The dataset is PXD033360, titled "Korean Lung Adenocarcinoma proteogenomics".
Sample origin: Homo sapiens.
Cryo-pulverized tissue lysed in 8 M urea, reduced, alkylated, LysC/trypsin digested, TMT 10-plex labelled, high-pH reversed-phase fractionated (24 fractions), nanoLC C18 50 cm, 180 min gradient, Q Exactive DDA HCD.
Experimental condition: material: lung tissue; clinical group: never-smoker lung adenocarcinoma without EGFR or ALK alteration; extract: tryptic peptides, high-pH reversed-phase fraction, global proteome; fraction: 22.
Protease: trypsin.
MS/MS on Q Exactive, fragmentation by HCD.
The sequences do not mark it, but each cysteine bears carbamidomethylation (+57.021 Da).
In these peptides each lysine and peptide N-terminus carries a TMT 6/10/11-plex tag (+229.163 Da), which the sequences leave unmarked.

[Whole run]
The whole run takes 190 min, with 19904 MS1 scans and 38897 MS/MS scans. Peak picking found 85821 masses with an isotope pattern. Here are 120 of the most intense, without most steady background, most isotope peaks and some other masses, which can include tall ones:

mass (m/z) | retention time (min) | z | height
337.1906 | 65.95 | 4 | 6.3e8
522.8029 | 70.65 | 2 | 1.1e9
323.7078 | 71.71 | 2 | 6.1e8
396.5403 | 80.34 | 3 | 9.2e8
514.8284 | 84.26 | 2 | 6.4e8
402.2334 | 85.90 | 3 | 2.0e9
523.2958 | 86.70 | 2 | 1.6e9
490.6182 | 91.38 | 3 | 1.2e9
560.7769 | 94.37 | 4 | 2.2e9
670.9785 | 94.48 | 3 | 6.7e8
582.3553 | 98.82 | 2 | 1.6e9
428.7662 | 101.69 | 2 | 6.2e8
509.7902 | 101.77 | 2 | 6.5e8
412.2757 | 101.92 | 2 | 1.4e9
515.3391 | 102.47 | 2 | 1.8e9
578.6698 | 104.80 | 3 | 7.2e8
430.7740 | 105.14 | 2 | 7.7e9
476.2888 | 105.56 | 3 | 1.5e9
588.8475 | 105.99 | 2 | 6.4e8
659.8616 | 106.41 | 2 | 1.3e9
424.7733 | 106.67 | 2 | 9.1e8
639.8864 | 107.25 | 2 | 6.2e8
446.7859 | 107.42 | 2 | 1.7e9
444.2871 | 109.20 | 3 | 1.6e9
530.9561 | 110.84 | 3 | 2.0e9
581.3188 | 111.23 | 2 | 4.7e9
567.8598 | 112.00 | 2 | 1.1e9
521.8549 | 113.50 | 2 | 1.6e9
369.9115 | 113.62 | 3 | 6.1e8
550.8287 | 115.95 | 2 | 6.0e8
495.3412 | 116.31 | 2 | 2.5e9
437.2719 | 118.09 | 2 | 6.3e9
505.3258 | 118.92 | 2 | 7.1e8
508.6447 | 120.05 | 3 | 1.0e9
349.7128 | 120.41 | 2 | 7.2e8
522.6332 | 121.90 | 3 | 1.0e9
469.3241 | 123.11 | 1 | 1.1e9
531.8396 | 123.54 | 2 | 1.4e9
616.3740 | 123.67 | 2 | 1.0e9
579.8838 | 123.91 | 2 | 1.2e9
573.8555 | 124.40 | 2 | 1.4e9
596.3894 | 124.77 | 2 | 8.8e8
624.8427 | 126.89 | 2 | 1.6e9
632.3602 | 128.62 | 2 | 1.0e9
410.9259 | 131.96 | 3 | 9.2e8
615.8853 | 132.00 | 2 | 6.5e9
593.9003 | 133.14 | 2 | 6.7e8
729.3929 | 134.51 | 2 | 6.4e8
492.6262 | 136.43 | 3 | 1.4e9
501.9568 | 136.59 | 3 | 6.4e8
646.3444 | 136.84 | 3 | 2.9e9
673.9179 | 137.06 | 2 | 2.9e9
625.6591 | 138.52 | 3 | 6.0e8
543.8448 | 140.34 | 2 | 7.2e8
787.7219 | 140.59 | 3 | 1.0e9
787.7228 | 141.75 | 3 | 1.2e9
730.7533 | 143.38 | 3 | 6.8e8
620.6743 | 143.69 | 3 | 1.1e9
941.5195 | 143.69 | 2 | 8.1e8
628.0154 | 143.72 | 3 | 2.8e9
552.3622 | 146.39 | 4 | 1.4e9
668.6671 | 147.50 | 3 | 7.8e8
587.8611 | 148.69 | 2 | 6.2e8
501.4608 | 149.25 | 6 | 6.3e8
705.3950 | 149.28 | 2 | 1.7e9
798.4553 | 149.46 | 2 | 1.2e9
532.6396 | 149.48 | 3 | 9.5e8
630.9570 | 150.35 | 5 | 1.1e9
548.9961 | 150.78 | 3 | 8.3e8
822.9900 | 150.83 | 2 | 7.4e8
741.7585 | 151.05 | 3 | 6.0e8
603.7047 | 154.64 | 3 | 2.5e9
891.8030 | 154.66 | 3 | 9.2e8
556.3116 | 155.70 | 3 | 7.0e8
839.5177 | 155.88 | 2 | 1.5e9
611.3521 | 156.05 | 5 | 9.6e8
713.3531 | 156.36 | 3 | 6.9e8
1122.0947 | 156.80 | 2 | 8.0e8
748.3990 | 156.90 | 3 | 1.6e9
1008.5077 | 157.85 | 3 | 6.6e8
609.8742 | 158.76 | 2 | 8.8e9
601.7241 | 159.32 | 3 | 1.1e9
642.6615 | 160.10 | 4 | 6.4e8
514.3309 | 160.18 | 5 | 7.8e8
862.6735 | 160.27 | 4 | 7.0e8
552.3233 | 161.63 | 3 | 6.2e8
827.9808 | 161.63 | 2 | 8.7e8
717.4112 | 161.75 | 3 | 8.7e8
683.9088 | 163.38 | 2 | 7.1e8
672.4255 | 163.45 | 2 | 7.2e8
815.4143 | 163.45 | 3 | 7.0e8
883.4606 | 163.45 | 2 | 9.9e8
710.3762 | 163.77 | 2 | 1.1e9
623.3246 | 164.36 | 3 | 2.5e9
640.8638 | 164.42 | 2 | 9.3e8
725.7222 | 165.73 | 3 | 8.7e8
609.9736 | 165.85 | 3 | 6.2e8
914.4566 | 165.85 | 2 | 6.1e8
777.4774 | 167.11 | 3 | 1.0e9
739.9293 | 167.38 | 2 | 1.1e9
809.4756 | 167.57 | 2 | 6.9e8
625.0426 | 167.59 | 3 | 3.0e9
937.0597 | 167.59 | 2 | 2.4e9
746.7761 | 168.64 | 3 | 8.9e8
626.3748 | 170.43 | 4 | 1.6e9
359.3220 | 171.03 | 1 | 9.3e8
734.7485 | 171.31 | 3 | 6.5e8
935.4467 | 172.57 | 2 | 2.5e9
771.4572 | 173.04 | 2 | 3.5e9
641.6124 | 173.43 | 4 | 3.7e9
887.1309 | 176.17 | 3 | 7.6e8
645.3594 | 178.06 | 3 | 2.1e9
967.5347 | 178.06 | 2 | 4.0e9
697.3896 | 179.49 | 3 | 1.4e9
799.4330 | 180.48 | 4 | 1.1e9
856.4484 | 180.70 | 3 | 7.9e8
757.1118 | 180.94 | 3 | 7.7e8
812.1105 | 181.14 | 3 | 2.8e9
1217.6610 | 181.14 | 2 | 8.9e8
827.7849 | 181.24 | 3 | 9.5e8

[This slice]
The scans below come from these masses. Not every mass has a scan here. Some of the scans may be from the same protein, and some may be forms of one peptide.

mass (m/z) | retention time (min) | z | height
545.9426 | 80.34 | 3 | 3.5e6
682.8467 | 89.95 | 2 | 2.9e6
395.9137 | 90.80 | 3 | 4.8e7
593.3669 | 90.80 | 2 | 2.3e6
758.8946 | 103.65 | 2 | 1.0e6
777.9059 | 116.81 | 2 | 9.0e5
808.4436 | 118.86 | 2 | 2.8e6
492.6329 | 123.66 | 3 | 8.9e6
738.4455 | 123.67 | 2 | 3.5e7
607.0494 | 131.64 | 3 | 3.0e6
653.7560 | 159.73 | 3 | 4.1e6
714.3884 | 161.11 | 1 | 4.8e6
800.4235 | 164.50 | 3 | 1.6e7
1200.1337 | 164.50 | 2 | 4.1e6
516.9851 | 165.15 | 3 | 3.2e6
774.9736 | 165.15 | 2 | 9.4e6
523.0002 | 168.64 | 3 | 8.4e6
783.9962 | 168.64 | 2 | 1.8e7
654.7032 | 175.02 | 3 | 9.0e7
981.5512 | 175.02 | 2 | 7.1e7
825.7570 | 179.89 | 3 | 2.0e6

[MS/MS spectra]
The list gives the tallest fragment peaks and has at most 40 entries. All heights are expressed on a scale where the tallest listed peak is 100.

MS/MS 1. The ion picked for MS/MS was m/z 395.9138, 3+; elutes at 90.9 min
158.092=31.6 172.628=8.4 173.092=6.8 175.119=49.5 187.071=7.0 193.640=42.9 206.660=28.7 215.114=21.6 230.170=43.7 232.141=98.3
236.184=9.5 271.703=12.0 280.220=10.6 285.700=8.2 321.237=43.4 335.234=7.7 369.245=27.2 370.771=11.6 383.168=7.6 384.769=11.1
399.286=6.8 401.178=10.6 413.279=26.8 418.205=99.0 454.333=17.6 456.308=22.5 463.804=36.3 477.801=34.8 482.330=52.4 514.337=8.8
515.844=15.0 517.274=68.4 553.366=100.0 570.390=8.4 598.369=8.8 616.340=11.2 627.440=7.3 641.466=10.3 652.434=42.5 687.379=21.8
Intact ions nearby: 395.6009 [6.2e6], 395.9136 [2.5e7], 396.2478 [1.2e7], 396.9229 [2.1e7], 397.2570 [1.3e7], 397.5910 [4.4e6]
Labelled peaks:
| m/z | ion |
|---|---|
| 175.119 | y1 |
| 232.141 | y2 |
| 418.205 | y4 |
| 517.274 | y5 |
| 616.340 | y6 |
| 687.379 | y7 |
| 193.640 | b1^2+ |
| 570.390 | b3 |
| 285.700 | b3^2+ |
| 335.234 | b4^2+ |
| 384.769 | b5^2+ |
| 413.279 | b6^2+ |
| 477.801 | b7^2+ |
| 158.092 | y1-NH3 |
| 215.114 | y2-NH3 |
| 401.178 | y4-NH3 |
| 482.330 | b2-NH3 |
| 553.366 | b3-NH3 |
| 652.434 | b4-NH3 |
| 187.071 | int GE |
| 230.170 | tag ion |
Hits:
1) RIAVVGEGR (0.99)
Protein: WD repeat-containing protein 1 (WDR1, O75083)

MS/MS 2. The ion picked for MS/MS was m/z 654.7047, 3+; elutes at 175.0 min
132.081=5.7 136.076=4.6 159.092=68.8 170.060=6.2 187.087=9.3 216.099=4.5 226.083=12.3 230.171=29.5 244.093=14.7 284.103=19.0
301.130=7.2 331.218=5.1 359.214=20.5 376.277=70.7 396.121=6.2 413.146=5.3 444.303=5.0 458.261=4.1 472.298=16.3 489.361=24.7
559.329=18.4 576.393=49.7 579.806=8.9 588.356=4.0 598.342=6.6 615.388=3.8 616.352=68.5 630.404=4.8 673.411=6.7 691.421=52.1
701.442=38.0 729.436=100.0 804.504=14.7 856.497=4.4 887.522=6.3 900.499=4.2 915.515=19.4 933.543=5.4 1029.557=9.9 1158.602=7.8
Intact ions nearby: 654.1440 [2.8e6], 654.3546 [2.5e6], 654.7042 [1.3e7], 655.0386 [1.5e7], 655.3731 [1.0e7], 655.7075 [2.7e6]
Labelled peaks:
| m/z | ion |
|---|---|
| 376.277 | y1 |
| 489.361 | y2 |
| 576.393 | y3 |
| 691.421 | y4 |
| 804.504 | y5 |
| 933.543 | y6 |
| 359.214 | b1 |
| 472.298 | b2 |
| 559.329 | b3 |
| 616.352 | b4 |
| 729.436 | b5 |
| 915.515 | b6 |
| 1029.557 | b7 |
| 1158.602 | b8 |
| 673.411 | y4-H2O |
| 598.342 | b4-H2O |
| 331.218 | a1 |
| 444.303 | a2 |
| 588.356 | a4 |
| 701.442 | a5 |
| 887.522 | a6 |
| 216.099 | int NE-CO |
| 226.083 | int NE-H2O |
| 244.093 | int NE |
| 301.130 | int WN |
| 159.092 | immonium W |
| 230.171 | tag ion |
Hits:
1) EISGLWNELDSLK (0.99)
Protein: Kinectin (KTN1, Q86UP2)

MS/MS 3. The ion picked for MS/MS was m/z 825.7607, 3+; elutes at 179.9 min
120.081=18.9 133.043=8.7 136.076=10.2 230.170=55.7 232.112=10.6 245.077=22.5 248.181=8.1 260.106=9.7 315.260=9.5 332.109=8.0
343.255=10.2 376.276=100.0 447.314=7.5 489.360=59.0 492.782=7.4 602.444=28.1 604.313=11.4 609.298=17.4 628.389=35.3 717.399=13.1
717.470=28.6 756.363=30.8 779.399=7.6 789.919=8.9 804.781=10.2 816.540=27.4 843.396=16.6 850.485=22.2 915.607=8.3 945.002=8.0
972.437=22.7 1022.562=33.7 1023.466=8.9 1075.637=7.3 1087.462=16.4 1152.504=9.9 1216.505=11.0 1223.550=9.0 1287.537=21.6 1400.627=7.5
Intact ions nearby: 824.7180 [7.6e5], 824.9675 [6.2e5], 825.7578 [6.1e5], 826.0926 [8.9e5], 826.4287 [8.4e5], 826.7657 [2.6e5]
Labelled peaks:
| m/z | ion |
|---|---|
| 376.276 | y1 |
| 489.360 | y2 |
| 602.444 | y3 |
| 717.470 | y4 |
| 816.540 | y5 |
| 915.607 | y6 |
| 1075.637 | y7 |
| 609.298 | b3 |
| 756.363 | b4 |
| 843.396 | b5 |
| 972.437 | b6 |
| 1087.462 | b7 |
| 1216.505 | b8 |
| 1287.537 | b9 |
| 1400.627 | b10 |
| 779.399 | b5-CH4SO |
| 1023.466 | b7-CH4SO |
| 1152.504 | b8-CH4SO |
| 1223.550 | b9-CH4SO |
| 232.112 | int CV-CO |
| 245.077 | int ED |
| 260.106 | int CV |
| 332.109 | int SED |
| 120.081 | immonium F |
| 133.043 | immonium C(cam) |
| 230.170 | tag ion |
Hits:
1) TM(+15.99)MFSEDEALCVVDLLK (0.55)
2) TMM(+15.99)FSEDEALCVVDLLK (0.45)
Positional isomers that this scan does not fully resolve.
Protein: Kinectin (KTN1, Q86UP2)

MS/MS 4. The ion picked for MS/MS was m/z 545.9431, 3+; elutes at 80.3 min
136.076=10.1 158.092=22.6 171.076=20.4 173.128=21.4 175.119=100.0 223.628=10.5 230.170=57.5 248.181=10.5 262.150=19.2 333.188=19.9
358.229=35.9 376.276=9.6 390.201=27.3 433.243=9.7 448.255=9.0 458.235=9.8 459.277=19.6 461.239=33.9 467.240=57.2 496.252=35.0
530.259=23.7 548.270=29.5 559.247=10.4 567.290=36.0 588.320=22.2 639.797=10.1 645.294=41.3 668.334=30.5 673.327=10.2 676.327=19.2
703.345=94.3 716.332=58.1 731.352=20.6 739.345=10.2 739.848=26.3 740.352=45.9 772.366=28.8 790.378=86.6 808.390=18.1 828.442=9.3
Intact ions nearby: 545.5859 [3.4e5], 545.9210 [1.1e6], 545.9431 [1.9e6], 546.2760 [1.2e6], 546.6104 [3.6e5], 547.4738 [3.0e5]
Labelled peaks:
| m/z | ion |
|---|---|
| 175.119 | y1 |
| 223.628 | y3^2+ |
| 467.240 | y8^2+ |
| 639.797 | y11^2+ |
| 358.229 | b1 |
| 459.277 | b2 |
| 588.320 | b3 |
| 703.345 | b4 |
| 790.378 | b5 |
| 731.352 | b11^2+ |
| 158.092 | y1-NH3 |
| 645.294 | y5-NH3 |
| 716.332 | y6-NH3 |
| 458.235 | y8-H2O^2+ |
| 772.366 | b5-H2O |
| 230.170 | tag ion |
Hits:
1) QTEDSLASERDR (0.99)
Protein: Kinectin (KTN1, Q86UP2)
Likely co-fragmented peptide: CASQSGM(+15.99)TAYGTR [z=3] - y3 333.188, b2 461.239, y4 496.252, b3 548.270, y5 567.290, y6 668.334, b4 676.327

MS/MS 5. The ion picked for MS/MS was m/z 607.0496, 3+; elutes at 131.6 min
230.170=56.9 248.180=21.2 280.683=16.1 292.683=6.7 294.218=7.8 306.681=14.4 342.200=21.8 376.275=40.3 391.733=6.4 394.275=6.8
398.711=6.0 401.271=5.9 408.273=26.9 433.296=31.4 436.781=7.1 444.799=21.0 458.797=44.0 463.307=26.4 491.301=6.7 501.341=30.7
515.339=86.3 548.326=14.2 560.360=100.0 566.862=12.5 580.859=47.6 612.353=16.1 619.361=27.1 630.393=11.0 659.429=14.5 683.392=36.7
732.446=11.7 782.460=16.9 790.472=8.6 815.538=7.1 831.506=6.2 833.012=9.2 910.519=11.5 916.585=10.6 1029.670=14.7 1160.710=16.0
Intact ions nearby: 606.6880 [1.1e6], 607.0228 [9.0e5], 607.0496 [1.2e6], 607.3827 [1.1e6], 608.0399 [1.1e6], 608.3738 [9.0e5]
Labelled peaks:
| m/z | ion |
|---|---|
| 376.275 | y1 |
| 463.307 | y2 |
| 560.360 | y3 |
| 280.683 | y3^2+ |
| 659.429 | y4 |
| 790.472 | y5 |
| 294.218 | b1^2+ |
| 815.538 | b3 |
| 408.273 | b3^2+ |
| 916.585 | b4 |
| 458.797 | b4^2+ |
| 1029.670 | b5 |
| 515.339 | b5^2+ |
| 1160.710 | b6 |
| 580.859 | b6^2+ |
| 630.393 | b7^2+ |
| 230.170 | tag ion |
Hits:
1) KVETLMVPSK (0.99)
Protein: Kinectin (KTN1, Q86UP2)

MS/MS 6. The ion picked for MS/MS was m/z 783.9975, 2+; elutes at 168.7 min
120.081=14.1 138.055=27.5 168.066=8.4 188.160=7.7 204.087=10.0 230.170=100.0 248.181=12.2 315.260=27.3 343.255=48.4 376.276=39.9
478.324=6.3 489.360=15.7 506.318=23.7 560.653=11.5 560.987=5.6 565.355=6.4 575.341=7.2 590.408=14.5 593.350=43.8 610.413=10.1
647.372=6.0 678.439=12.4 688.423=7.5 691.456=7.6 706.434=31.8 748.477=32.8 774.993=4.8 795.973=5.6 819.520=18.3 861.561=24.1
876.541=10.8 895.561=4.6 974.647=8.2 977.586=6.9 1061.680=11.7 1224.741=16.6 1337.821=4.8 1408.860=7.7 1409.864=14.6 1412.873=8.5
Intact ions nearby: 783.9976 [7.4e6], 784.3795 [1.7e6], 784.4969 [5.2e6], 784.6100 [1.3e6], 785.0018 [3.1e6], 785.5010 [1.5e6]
Labelled peaks:
| m/z | ion |
|---|---|
| 376.276 | y1 |
| 489.360 | y2 |
| 590.408 | y3 |
| 691.456 | y4 |
| 748.477 | y5 |
| 861.561 | y6 |
| 974.647 | y7 |
| 1061.680 | y8 |
| 1224.741 | y9 |
| 343.255 | b1 |
| 506.318 | b2 |
| 593.350 | b3 |
| 706.434 | b4 |
| 819.520 | b5 |
| 876.541 | b6 |
| 977.586 | b7 |
| 575.341 | b3-H2O |
| 688.423 | b4-H2O |
| 315.260 | a1 |
| 478.324 | a2 |
| 565.355 | a3 |
| 678.439 | a4 |
| 774.993 | p-H2O^2+ |
| 230.170 | tag ion |
Hits:
1) LYSILGTTLK (0.99)
Protein: WD repeat-containing protein 1 (WDR1, O75083)

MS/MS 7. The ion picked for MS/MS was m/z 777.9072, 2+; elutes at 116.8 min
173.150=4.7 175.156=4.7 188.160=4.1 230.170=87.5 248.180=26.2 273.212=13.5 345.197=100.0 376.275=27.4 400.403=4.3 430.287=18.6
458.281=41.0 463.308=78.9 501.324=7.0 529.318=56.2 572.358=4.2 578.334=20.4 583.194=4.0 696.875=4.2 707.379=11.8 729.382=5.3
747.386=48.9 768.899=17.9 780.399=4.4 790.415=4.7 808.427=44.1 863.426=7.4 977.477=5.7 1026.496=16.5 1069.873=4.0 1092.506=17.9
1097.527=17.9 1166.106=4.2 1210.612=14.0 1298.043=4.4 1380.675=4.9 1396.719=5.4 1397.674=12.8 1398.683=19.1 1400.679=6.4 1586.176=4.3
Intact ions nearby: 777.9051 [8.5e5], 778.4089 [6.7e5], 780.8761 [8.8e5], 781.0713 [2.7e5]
Labelled peaks:
| m/z | ion |
|---|---|
| 376.275 | y1 |
| 463.308 | y2 |
| 578.334 | y3 |
| 707.379 | y4 |
| 808.427 | y5 |
| 1026.496 | y6 |
| 1097.527 | y7 |
| 1210.612 | y8 |
| 345.197 | b1 |
| 458.281 | b2 |
| 529.318 | b3 |
| 747.386 | b4 |
| 977.477 | b6 |
| 1092.506 | b7 |
| 790.415 | y5-H2O |
| 729.382 | b4-H2O |
| 430.287 | a2 |
| 501.324 | a3 |
| 768.899 | p-H2O^2+ |
| 230.170 | tag ion |
Hits:
1) DIAW(+31.99)TEDSK (0.90)
Protein: WD repeat-containing protein 1 (WDR1, O75083)

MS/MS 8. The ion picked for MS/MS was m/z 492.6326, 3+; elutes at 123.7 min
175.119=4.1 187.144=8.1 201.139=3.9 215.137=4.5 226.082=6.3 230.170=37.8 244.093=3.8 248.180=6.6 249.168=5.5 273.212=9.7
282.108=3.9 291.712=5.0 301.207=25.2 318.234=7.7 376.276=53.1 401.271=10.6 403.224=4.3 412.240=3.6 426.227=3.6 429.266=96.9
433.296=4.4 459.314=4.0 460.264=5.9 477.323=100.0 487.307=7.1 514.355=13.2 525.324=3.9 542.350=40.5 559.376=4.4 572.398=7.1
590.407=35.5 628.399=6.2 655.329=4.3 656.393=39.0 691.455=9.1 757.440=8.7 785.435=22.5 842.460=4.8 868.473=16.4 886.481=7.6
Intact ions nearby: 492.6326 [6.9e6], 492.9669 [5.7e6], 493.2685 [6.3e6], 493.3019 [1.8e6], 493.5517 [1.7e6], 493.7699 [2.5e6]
Labelled peaks:
| m/z | ion |
|---|---|
| 376.276 | y1 |
| 477.323 | y2 |
| 590.407 | y3 |
| 691.455 | y4 |
| 301.207 | b1 |
| 429.266 | b2 |
| 542.350 | b3 |
| 656.393 | b4 |
| 785.435 | b5 |
| 886.481 | b6 |
| 459.314 | y2-H2O |
| 572.398 | y3-H2O |
| 412.240 | b2-NH3 |
| 525.324 | b3-NH3 |
| 868.473 | b6-H2O |
| 273.212 | a1 |
| 401.271 | a2 |
| 514.355 | a3 |
| 628.399 | a4 |
| 757.440 | a5 |
| 187.144 | int TL-CO |
| 215.137 | int TL |
| 226.082 | int NE-H2O |
| 244.093 | int NE |
| 230.170 | tag ion |
Hits:
1) AQLNETLTK (0.99)
Protein: Kinectin (KTN1, Q86UP2)

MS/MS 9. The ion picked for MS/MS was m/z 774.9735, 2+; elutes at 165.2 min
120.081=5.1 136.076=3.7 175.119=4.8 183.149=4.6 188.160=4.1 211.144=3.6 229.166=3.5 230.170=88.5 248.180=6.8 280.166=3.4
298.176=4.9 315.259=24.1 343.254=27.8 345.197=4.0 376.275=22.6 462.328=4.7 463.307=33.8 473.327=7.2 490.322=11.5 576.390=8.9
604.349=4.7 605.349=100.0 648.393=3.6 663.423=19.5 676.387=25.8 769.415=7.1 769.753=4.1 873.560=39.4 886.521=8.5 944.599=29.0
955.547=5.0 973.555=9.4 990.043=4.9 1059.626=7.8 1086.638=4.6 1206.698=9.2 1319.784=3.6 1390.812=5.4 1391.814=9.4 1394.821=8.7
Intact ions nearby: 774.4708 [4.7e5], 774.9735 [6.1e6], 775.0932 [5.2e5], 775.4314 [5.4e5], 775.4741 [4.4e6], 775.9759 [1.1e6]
Labelled peaks:
| m/z | ion |
|---|---|
| 376.275 | y1 |
| 463.307 | y2 |
| 576.390 | y3 |
| 663.423 | y4 |
| 873.560 | y6 |
| 944.599 | y7 |
| 1059.626 | y8 |
| 1206.698 | y9 |
| 343.254 | b1 |
| 490.322 | b2 |
| 605.349 | b3 |
| 676.387 | b4 |
| 886.521 | b6 |
| 973.555 | b7 |
| 1086.638 | b8 |
| 955.547 | b7-H2O |
| 315.259 | a1 |
| 462.328 | a2 |
| 648.393 | a4 |
| 183.149 | int PL-CO |
| 211.144 | int PL |
| 280.166 | int PLS-H2O |
| 298.176 | int PLS |
| 120.081 | immonium F |
| 230.170 | tag ion |
Hits:
1) LFDAPLSISK (0.99)
Protein: WASH complex subunit 1 (WASHC1, A8K0Z3) (or a close relative)

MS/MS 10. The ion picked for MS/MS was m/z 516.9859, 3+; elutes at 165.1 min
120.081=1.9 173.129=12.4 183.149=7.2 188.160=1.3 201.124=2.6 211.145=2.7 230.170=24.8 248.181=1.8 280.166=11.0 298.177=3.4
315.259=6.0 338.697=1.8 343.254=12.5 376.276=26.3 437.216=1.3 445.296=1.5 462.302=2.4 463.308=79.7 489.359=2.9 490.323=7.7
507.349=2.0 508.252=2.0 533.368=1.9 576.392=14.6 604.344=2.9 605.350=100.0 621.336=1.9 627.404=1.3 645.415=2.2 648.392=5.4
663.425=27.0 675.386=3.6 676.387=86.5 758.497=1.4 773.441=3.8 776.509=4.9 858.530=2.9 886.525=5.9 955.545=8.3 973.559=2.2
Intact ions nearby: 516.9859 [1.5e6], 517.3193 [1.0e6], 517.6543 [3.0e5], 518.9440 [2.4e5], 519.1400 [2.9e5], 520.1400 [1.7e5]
Same neutral mass as scan 9, at another charge and at about the same time. Recurring here: that scan's b3, b4, b6, b7, y1, y2, y3 and y4.
Labelled peaks:
| m/z | ion |
|---|---|
| 376.276 | y1 |
| 463.308 | y2 |
| 576.392 | y3 |
| 663.425 | y4 |
| 776.509 | y5 |
| 343.254 | b1 |
| 490.323 | b2 |
| 605.350 | b3 |
| 676.387 | b4 |
| 773.441 | b5 |
| 886.525 | b6 |
| 973.559 | b7 |
| 445.296 | y2-H2O |
| 645.415 | y4-H2O |
| 758.497 | y5-H2O |
| 955.545 | b7-H2O |
| 315.259 | a1 |
| 648.392 | a4 |
| 858.530 | a6 |
| 173.129 | int LS-CO |
| 183.149 | int PL-CO |
| 201.124 | int LS |
| 211.145 | int PL |
| 280.166 | int PLS-H2O |
| 298.177 | int PLS |
| 120.081 | immonium F |
| 230.170 | tag ion |
Hits:
1) LFDAPLSISK (0.99)
Protein: WASH complex subunit 1 (WASHC1, A8K0Z3) (or a close relative)

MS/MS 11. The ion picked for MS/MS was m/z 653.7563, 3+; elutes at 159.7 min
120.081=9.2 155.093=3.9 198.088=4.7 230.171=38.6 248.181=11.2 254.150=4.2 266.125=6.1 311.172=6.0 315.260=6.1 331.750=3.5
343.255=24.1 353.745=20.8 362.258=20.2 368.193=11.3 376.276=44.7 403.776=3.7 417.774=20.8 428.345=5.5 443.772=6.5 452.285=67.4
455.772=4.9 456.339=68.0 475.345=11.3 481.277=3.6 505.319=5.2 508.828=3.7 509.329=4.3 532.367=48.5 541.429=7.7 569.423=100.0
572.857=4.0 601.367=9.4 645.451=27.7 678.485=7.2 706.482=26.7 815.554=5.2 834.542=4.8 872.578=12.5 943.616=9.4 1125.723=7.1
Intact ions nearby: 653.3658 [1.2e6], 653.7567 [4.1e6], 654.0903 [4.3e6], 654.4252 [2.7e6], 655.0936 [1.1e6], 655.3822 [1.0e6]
Labelled peaks:
| m/z | ion |
|---|---|
| 376.276 | y1 |
| 475.345 | y2 |
| 532.367 | y3 |
| 645.451 | y4 |
| 815.554 | y6 |
| 872.578 | y7 |
| 943.616 | y8 |
| 1125.723 | y10 |
| 343.255 | b1 |
| 456.339 | b2 |
| 569.423 | b3 |
| 706.482 | b4 |
| 353.745 | b4^2+ |
| 834.542 | b5 |
| 417.774 | b5^2+ |
| 452.285 | b6^2+ |
| 508.828 | b7^2+ |
| 572.857 | b9^2+ |
| 601.367 | b10^2+ |
| 443.772 | b6-NH3^2+ |
| 315.260 | a1 |
| 428.345 | a2 |
| 541.429 | a3 |
| 678.485 | a4 |
| 198.088 | int QS(-18.01) |
| 254.150 | int S(-18.01)LA |
| 266.125 | int HQ |
| 311.172 | int QS(-18.01)L |
| 230.171 | tag ion |
| 509.329 | b7^2+ iso1 |
Hits:
1) LLIHQS(-18.01)LAGGIIGVK (0.90)
Protein: Heterogeneous nuclear ribonucleoprotein K (HNRNPK, P61978)

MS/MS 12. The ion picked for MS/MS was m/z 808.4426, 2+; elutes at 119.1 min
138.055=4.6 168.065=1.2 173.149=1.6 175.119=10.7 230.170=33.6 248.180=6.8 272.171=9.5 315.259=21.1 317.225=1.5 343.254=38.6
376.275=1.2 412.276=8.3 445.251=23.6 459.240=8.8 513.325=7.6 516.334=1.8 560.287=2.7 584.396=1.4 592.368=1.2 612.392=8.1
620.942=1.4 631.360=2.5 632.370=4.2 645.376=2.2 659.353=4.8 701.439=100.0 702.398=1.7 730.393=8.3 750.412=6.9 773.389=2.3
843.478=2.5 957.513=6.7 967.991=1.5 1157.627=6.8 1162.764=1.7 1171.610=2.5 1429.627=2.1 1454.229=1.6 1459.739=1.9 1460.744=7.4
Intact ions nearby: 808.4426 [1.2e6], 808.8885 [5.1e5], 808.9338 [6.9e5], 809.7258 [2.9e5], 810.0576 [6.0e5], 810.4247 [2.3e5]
Labelled peaks:
| m/z | ion |
|---|---|
| 175.119 | y1 |
| 445.251 | y4 |
| 773.389 | y8 |
| 1157.627 | y12 |
| 459.240 | b3 |
| 560.287 | b4 |
| 659.353 | b5 |
| 730.393 | b6 |
| 843.478 | b7 |
| 957.513 | b9 |
| 1171.610 | b11 |
| 631.360 | a5 |
| 702.398 | a6 |
| 230.170 | tag ion |
Hits:
1) GGDTVAIGGVDGNVR (0.90)
Protein: WD repeat-containing protein 1 (WDR1, O75083)

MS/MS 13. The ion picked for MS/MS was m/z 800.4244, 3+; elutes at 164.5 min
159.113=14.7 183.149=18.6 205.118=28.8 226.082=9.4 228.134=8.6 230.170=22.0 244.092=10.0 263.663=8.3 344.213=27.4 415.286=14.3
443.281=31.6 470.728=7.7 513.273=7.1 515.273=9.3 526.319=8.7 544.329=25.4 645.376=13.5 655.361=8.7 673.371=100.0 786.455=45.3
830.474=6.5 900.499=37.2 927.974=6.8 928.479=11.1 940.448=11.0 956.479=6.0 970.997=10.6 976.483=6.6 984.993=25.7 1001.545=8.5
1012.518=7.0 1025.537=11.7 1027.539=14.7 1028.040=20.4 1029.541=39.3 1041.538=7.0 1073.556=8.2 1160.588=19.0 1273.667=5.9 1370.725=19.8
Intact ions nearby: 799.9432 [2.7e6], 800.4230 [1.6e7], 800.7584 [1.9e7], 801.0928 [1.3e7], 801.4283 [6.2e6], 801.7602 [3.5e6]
Labelled peaks:
| m/z | ion |
|---|---|
| 205.118 | y2 |
| 830.474 | y7 |
| 1073.556 | y9 |
| 1160.588 | y10 |
| 1273.667 | y11 |
| 1370.725 | y12 |
| 928.479 | y16^2+ |
| 344.213 | b1 |
| 443.281 | b2 |
| 544.329 | b3 |
| 673.371 | b4 |
| 786.455 | b5 |
| 900.499 | b6 |
| 1029.541 | b7 |
| 927.974 | b14^2+ |
| 984.993 | b15^2+ |
| 1041.538 | b16^2+ |
| 526.319 | b3-H2O |
| 655.361 | b4-H2O |
| 1012.518 | b7-NH3 |
| 976.483 | b15-NH3^2+ |
| 415.286 | a2 |
| 645.376 | a4 |
| 1001.545 | a7 |
| 226.082 | int NE-H2O |
| 228.134 | int LN |
| 244.092 | int NE |
| 230.170 | tag ion |
Hits:
1) NVTELNEPLSNEERNLLSV (0.99)
Protein: 14-3-3 protein gamma (YWHAG, P61981)

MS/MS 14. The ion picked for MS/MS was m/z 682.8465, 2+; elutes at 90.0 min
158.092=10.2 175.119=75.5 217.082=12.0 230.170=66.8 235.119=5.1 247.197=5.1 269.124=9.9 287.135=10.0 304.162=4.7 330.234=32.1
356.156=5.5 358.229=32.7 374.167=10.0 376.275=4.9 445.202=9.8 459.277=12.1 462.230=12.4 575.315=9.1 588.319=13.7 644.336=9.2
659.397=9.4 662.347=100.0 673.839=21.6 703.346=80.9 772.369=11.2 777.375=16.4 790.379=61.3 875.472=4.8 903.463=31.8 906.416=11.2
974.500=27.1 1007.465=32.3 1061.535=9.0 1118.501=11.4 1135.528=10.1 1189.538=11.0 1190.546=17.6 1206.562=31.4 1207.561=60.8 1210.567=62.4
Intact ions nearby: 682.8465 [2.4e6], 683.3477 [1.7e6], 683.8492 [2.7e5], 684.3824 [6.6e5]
Relative to scan 4, this peptide measures about 271.13 Da lighter. Recurring here: that scan's b1, b2, b3, b4, b5 and y1.
Labelled peaks:
| m/z | ion |
|---|---|
| 175.119 | y1 |
| 304.162 | y2 |
| 462.230 | y4 |
| 575.315 | y5 |
| 662.347 | y6 |
| 777.375 | y7 |
| 906.416 | y8 |
| 1007.465 | y9 |
| 358.229 | b1 |
| 459.277 | b2 |
| 588.319 | b3 |
| 703.346 | b4 |
| 790.379 | b5 |
| 903.463 | b6 |
| 974.500 | b7 |
| 1061.535 | b8 |
| 158.092 | y1-NH3 |
| 287.135 | y2-NH3 |
| 374.167 | y3-NH3 |
| 445.202 | y4-NH3 |
| 644.336 | y6-H2O |
| 772.369 | b5-H2O |
| 330.234 | a1 |
| 875.472 | a6 |
| 673.839 | p-H2O^2+ |
| 217.082 | int SE |
| 230.170 | tag ion |
Hits:
1) QTEDSLASER (0.99)
Protein: Kinectin (KTN1, Q86UP2)

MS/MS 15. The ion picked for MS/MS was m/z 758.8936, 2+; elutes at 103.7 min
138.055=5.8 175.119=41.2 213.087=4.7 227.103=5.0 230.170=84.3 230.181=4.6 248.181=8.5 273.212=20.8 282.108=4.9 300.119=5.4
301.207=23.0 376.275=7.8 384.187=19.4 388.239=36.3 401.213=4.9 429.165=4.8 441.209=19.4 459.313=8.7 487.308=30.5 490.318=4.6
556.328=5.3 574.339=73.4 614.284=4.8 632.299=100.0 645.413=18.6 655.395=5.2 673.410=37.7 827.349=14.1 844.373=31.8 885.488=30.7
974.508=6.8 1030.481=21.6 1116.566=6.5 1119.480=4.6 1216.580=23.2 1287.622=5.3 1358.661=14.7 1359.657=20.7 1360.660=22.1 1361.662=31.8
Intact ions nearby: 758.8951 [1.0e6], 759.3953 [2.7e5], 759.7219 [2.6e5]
Labelled peaks:
| m/z | ion |
|---|---|
| 175.119 | y1 |
| 401.213 | y3 |
| 632.299 | y6 |
| 844.373 | y8 |
| 1030.481 | y10 |
| 1216.580 | y12 |
| 301.207 | b1 |
| 388.239 | b2 |
| 487.308 | b3 |
| 574.339 | b4 |
| 673.410 | b5 |
| 885.488 | b7 |
| 1116.566 | b10 |
| 384.187 | y3-NH3 |
| 441.209 | y4-NH3 |
| 614.284 | y6-H2O |
| 827.349 | y8-NH3 |
| 556.328 | b4-H2O |
| 655.395 | b5-H2O |
| 273.212 | a1 |
| 459.313 | a3 |
| 645.413 | a5 |
| 213.087 | int PD |
| 227.103 | int PE |
| 282.108 | int PDS-H2O |
| 300.119 | int PDS |
| 230.170 | tag ion |
Hits:
1) ASVSVPDSSGPER (0.99)
Protein: Heterogeneous nuclear ribonucleoprotein K (HNRNPK, P61978)

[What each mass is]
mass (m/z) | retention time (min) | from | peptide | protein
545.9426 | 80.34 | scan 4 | QTEDSLASERDR | KTN1
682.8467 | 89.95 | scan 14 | QTEDSLASER | KTN1
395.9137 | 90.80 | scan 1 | RIAVVGEGR | WDR1
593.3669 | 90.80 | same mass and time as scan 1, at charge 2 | RIAVVGEGR | WDR1
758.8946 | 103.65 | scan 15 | ASVSVPDSSGPER | HNRNPK
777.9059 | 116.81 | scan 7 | DIAW(+31.99)TEDSK | WDR1
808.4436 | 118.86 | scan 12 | GGDTVAIGGVDGNVR | WDR1
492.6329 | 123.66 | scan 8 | AQLNETLTK | KTN1
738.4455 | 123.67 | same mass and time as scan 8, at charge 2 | AQLNETLTK | KTN1
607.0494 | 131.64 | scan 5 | KVETLMVPSK | KTN1
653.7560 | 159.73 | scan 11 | LLIHQS(-18.01)LAGGIIGVK | HNRNPK
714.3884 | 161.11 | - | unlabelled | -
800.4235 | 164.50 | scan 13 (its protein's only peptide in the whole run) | NVTELNEPLSNEERNLLSV | YWHAG (rests on one peptide)
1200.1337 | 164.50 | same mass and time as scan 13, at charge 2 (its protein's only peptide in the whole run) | NVTELNEPLSNEERNLLSV | YWHAG (rests on one peptide)
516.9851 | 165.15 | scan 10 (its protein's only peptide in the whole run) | LFDAPLSISK | WASHC1 (or a close relative) (rests on one peptide)
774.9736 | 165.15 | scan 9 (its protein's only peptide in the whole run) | LFDAPLSISK | WASHC1 (or a close relative) (rests on one peptide)
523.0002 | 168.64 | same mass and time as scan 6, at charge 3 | LYSILGTTLK | WDR1
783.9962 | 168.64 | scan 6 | LYSILGTTLK | WDR1
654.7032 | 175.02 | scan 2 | EISGLWNELDSLK | KTN1
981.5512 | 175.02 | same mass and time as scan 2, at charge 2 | EISGLWNELDSLK | KTN1
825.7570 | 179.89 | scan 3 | TM(+15.99)MFSEDEALCVVDLLK (site uncertain) | KTN1

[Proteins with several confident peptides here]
- Scans 1, 6, 7 and 12: 4 peptides of WD repeat-containing protein 1 (WDR1, O75083). These scans cover residues 107-124 and 456-480 of its 606 residues.
- Scans 2, 3, 4, 5, 8 and 14: 6 peptides of Kinectin (KTN1, Q86UP2). These scans cover residues 180-189, 293-309, 618-629, 1007-1019 and 1260-1268 of its 1357 residues.
- Scans 11 and 15: 2 peptides of Heterogeneous nuclear ribonucleoprotein K (HNRNPK, P61978). These scans cover residues 74-86 and 149-163 of its 463 residues.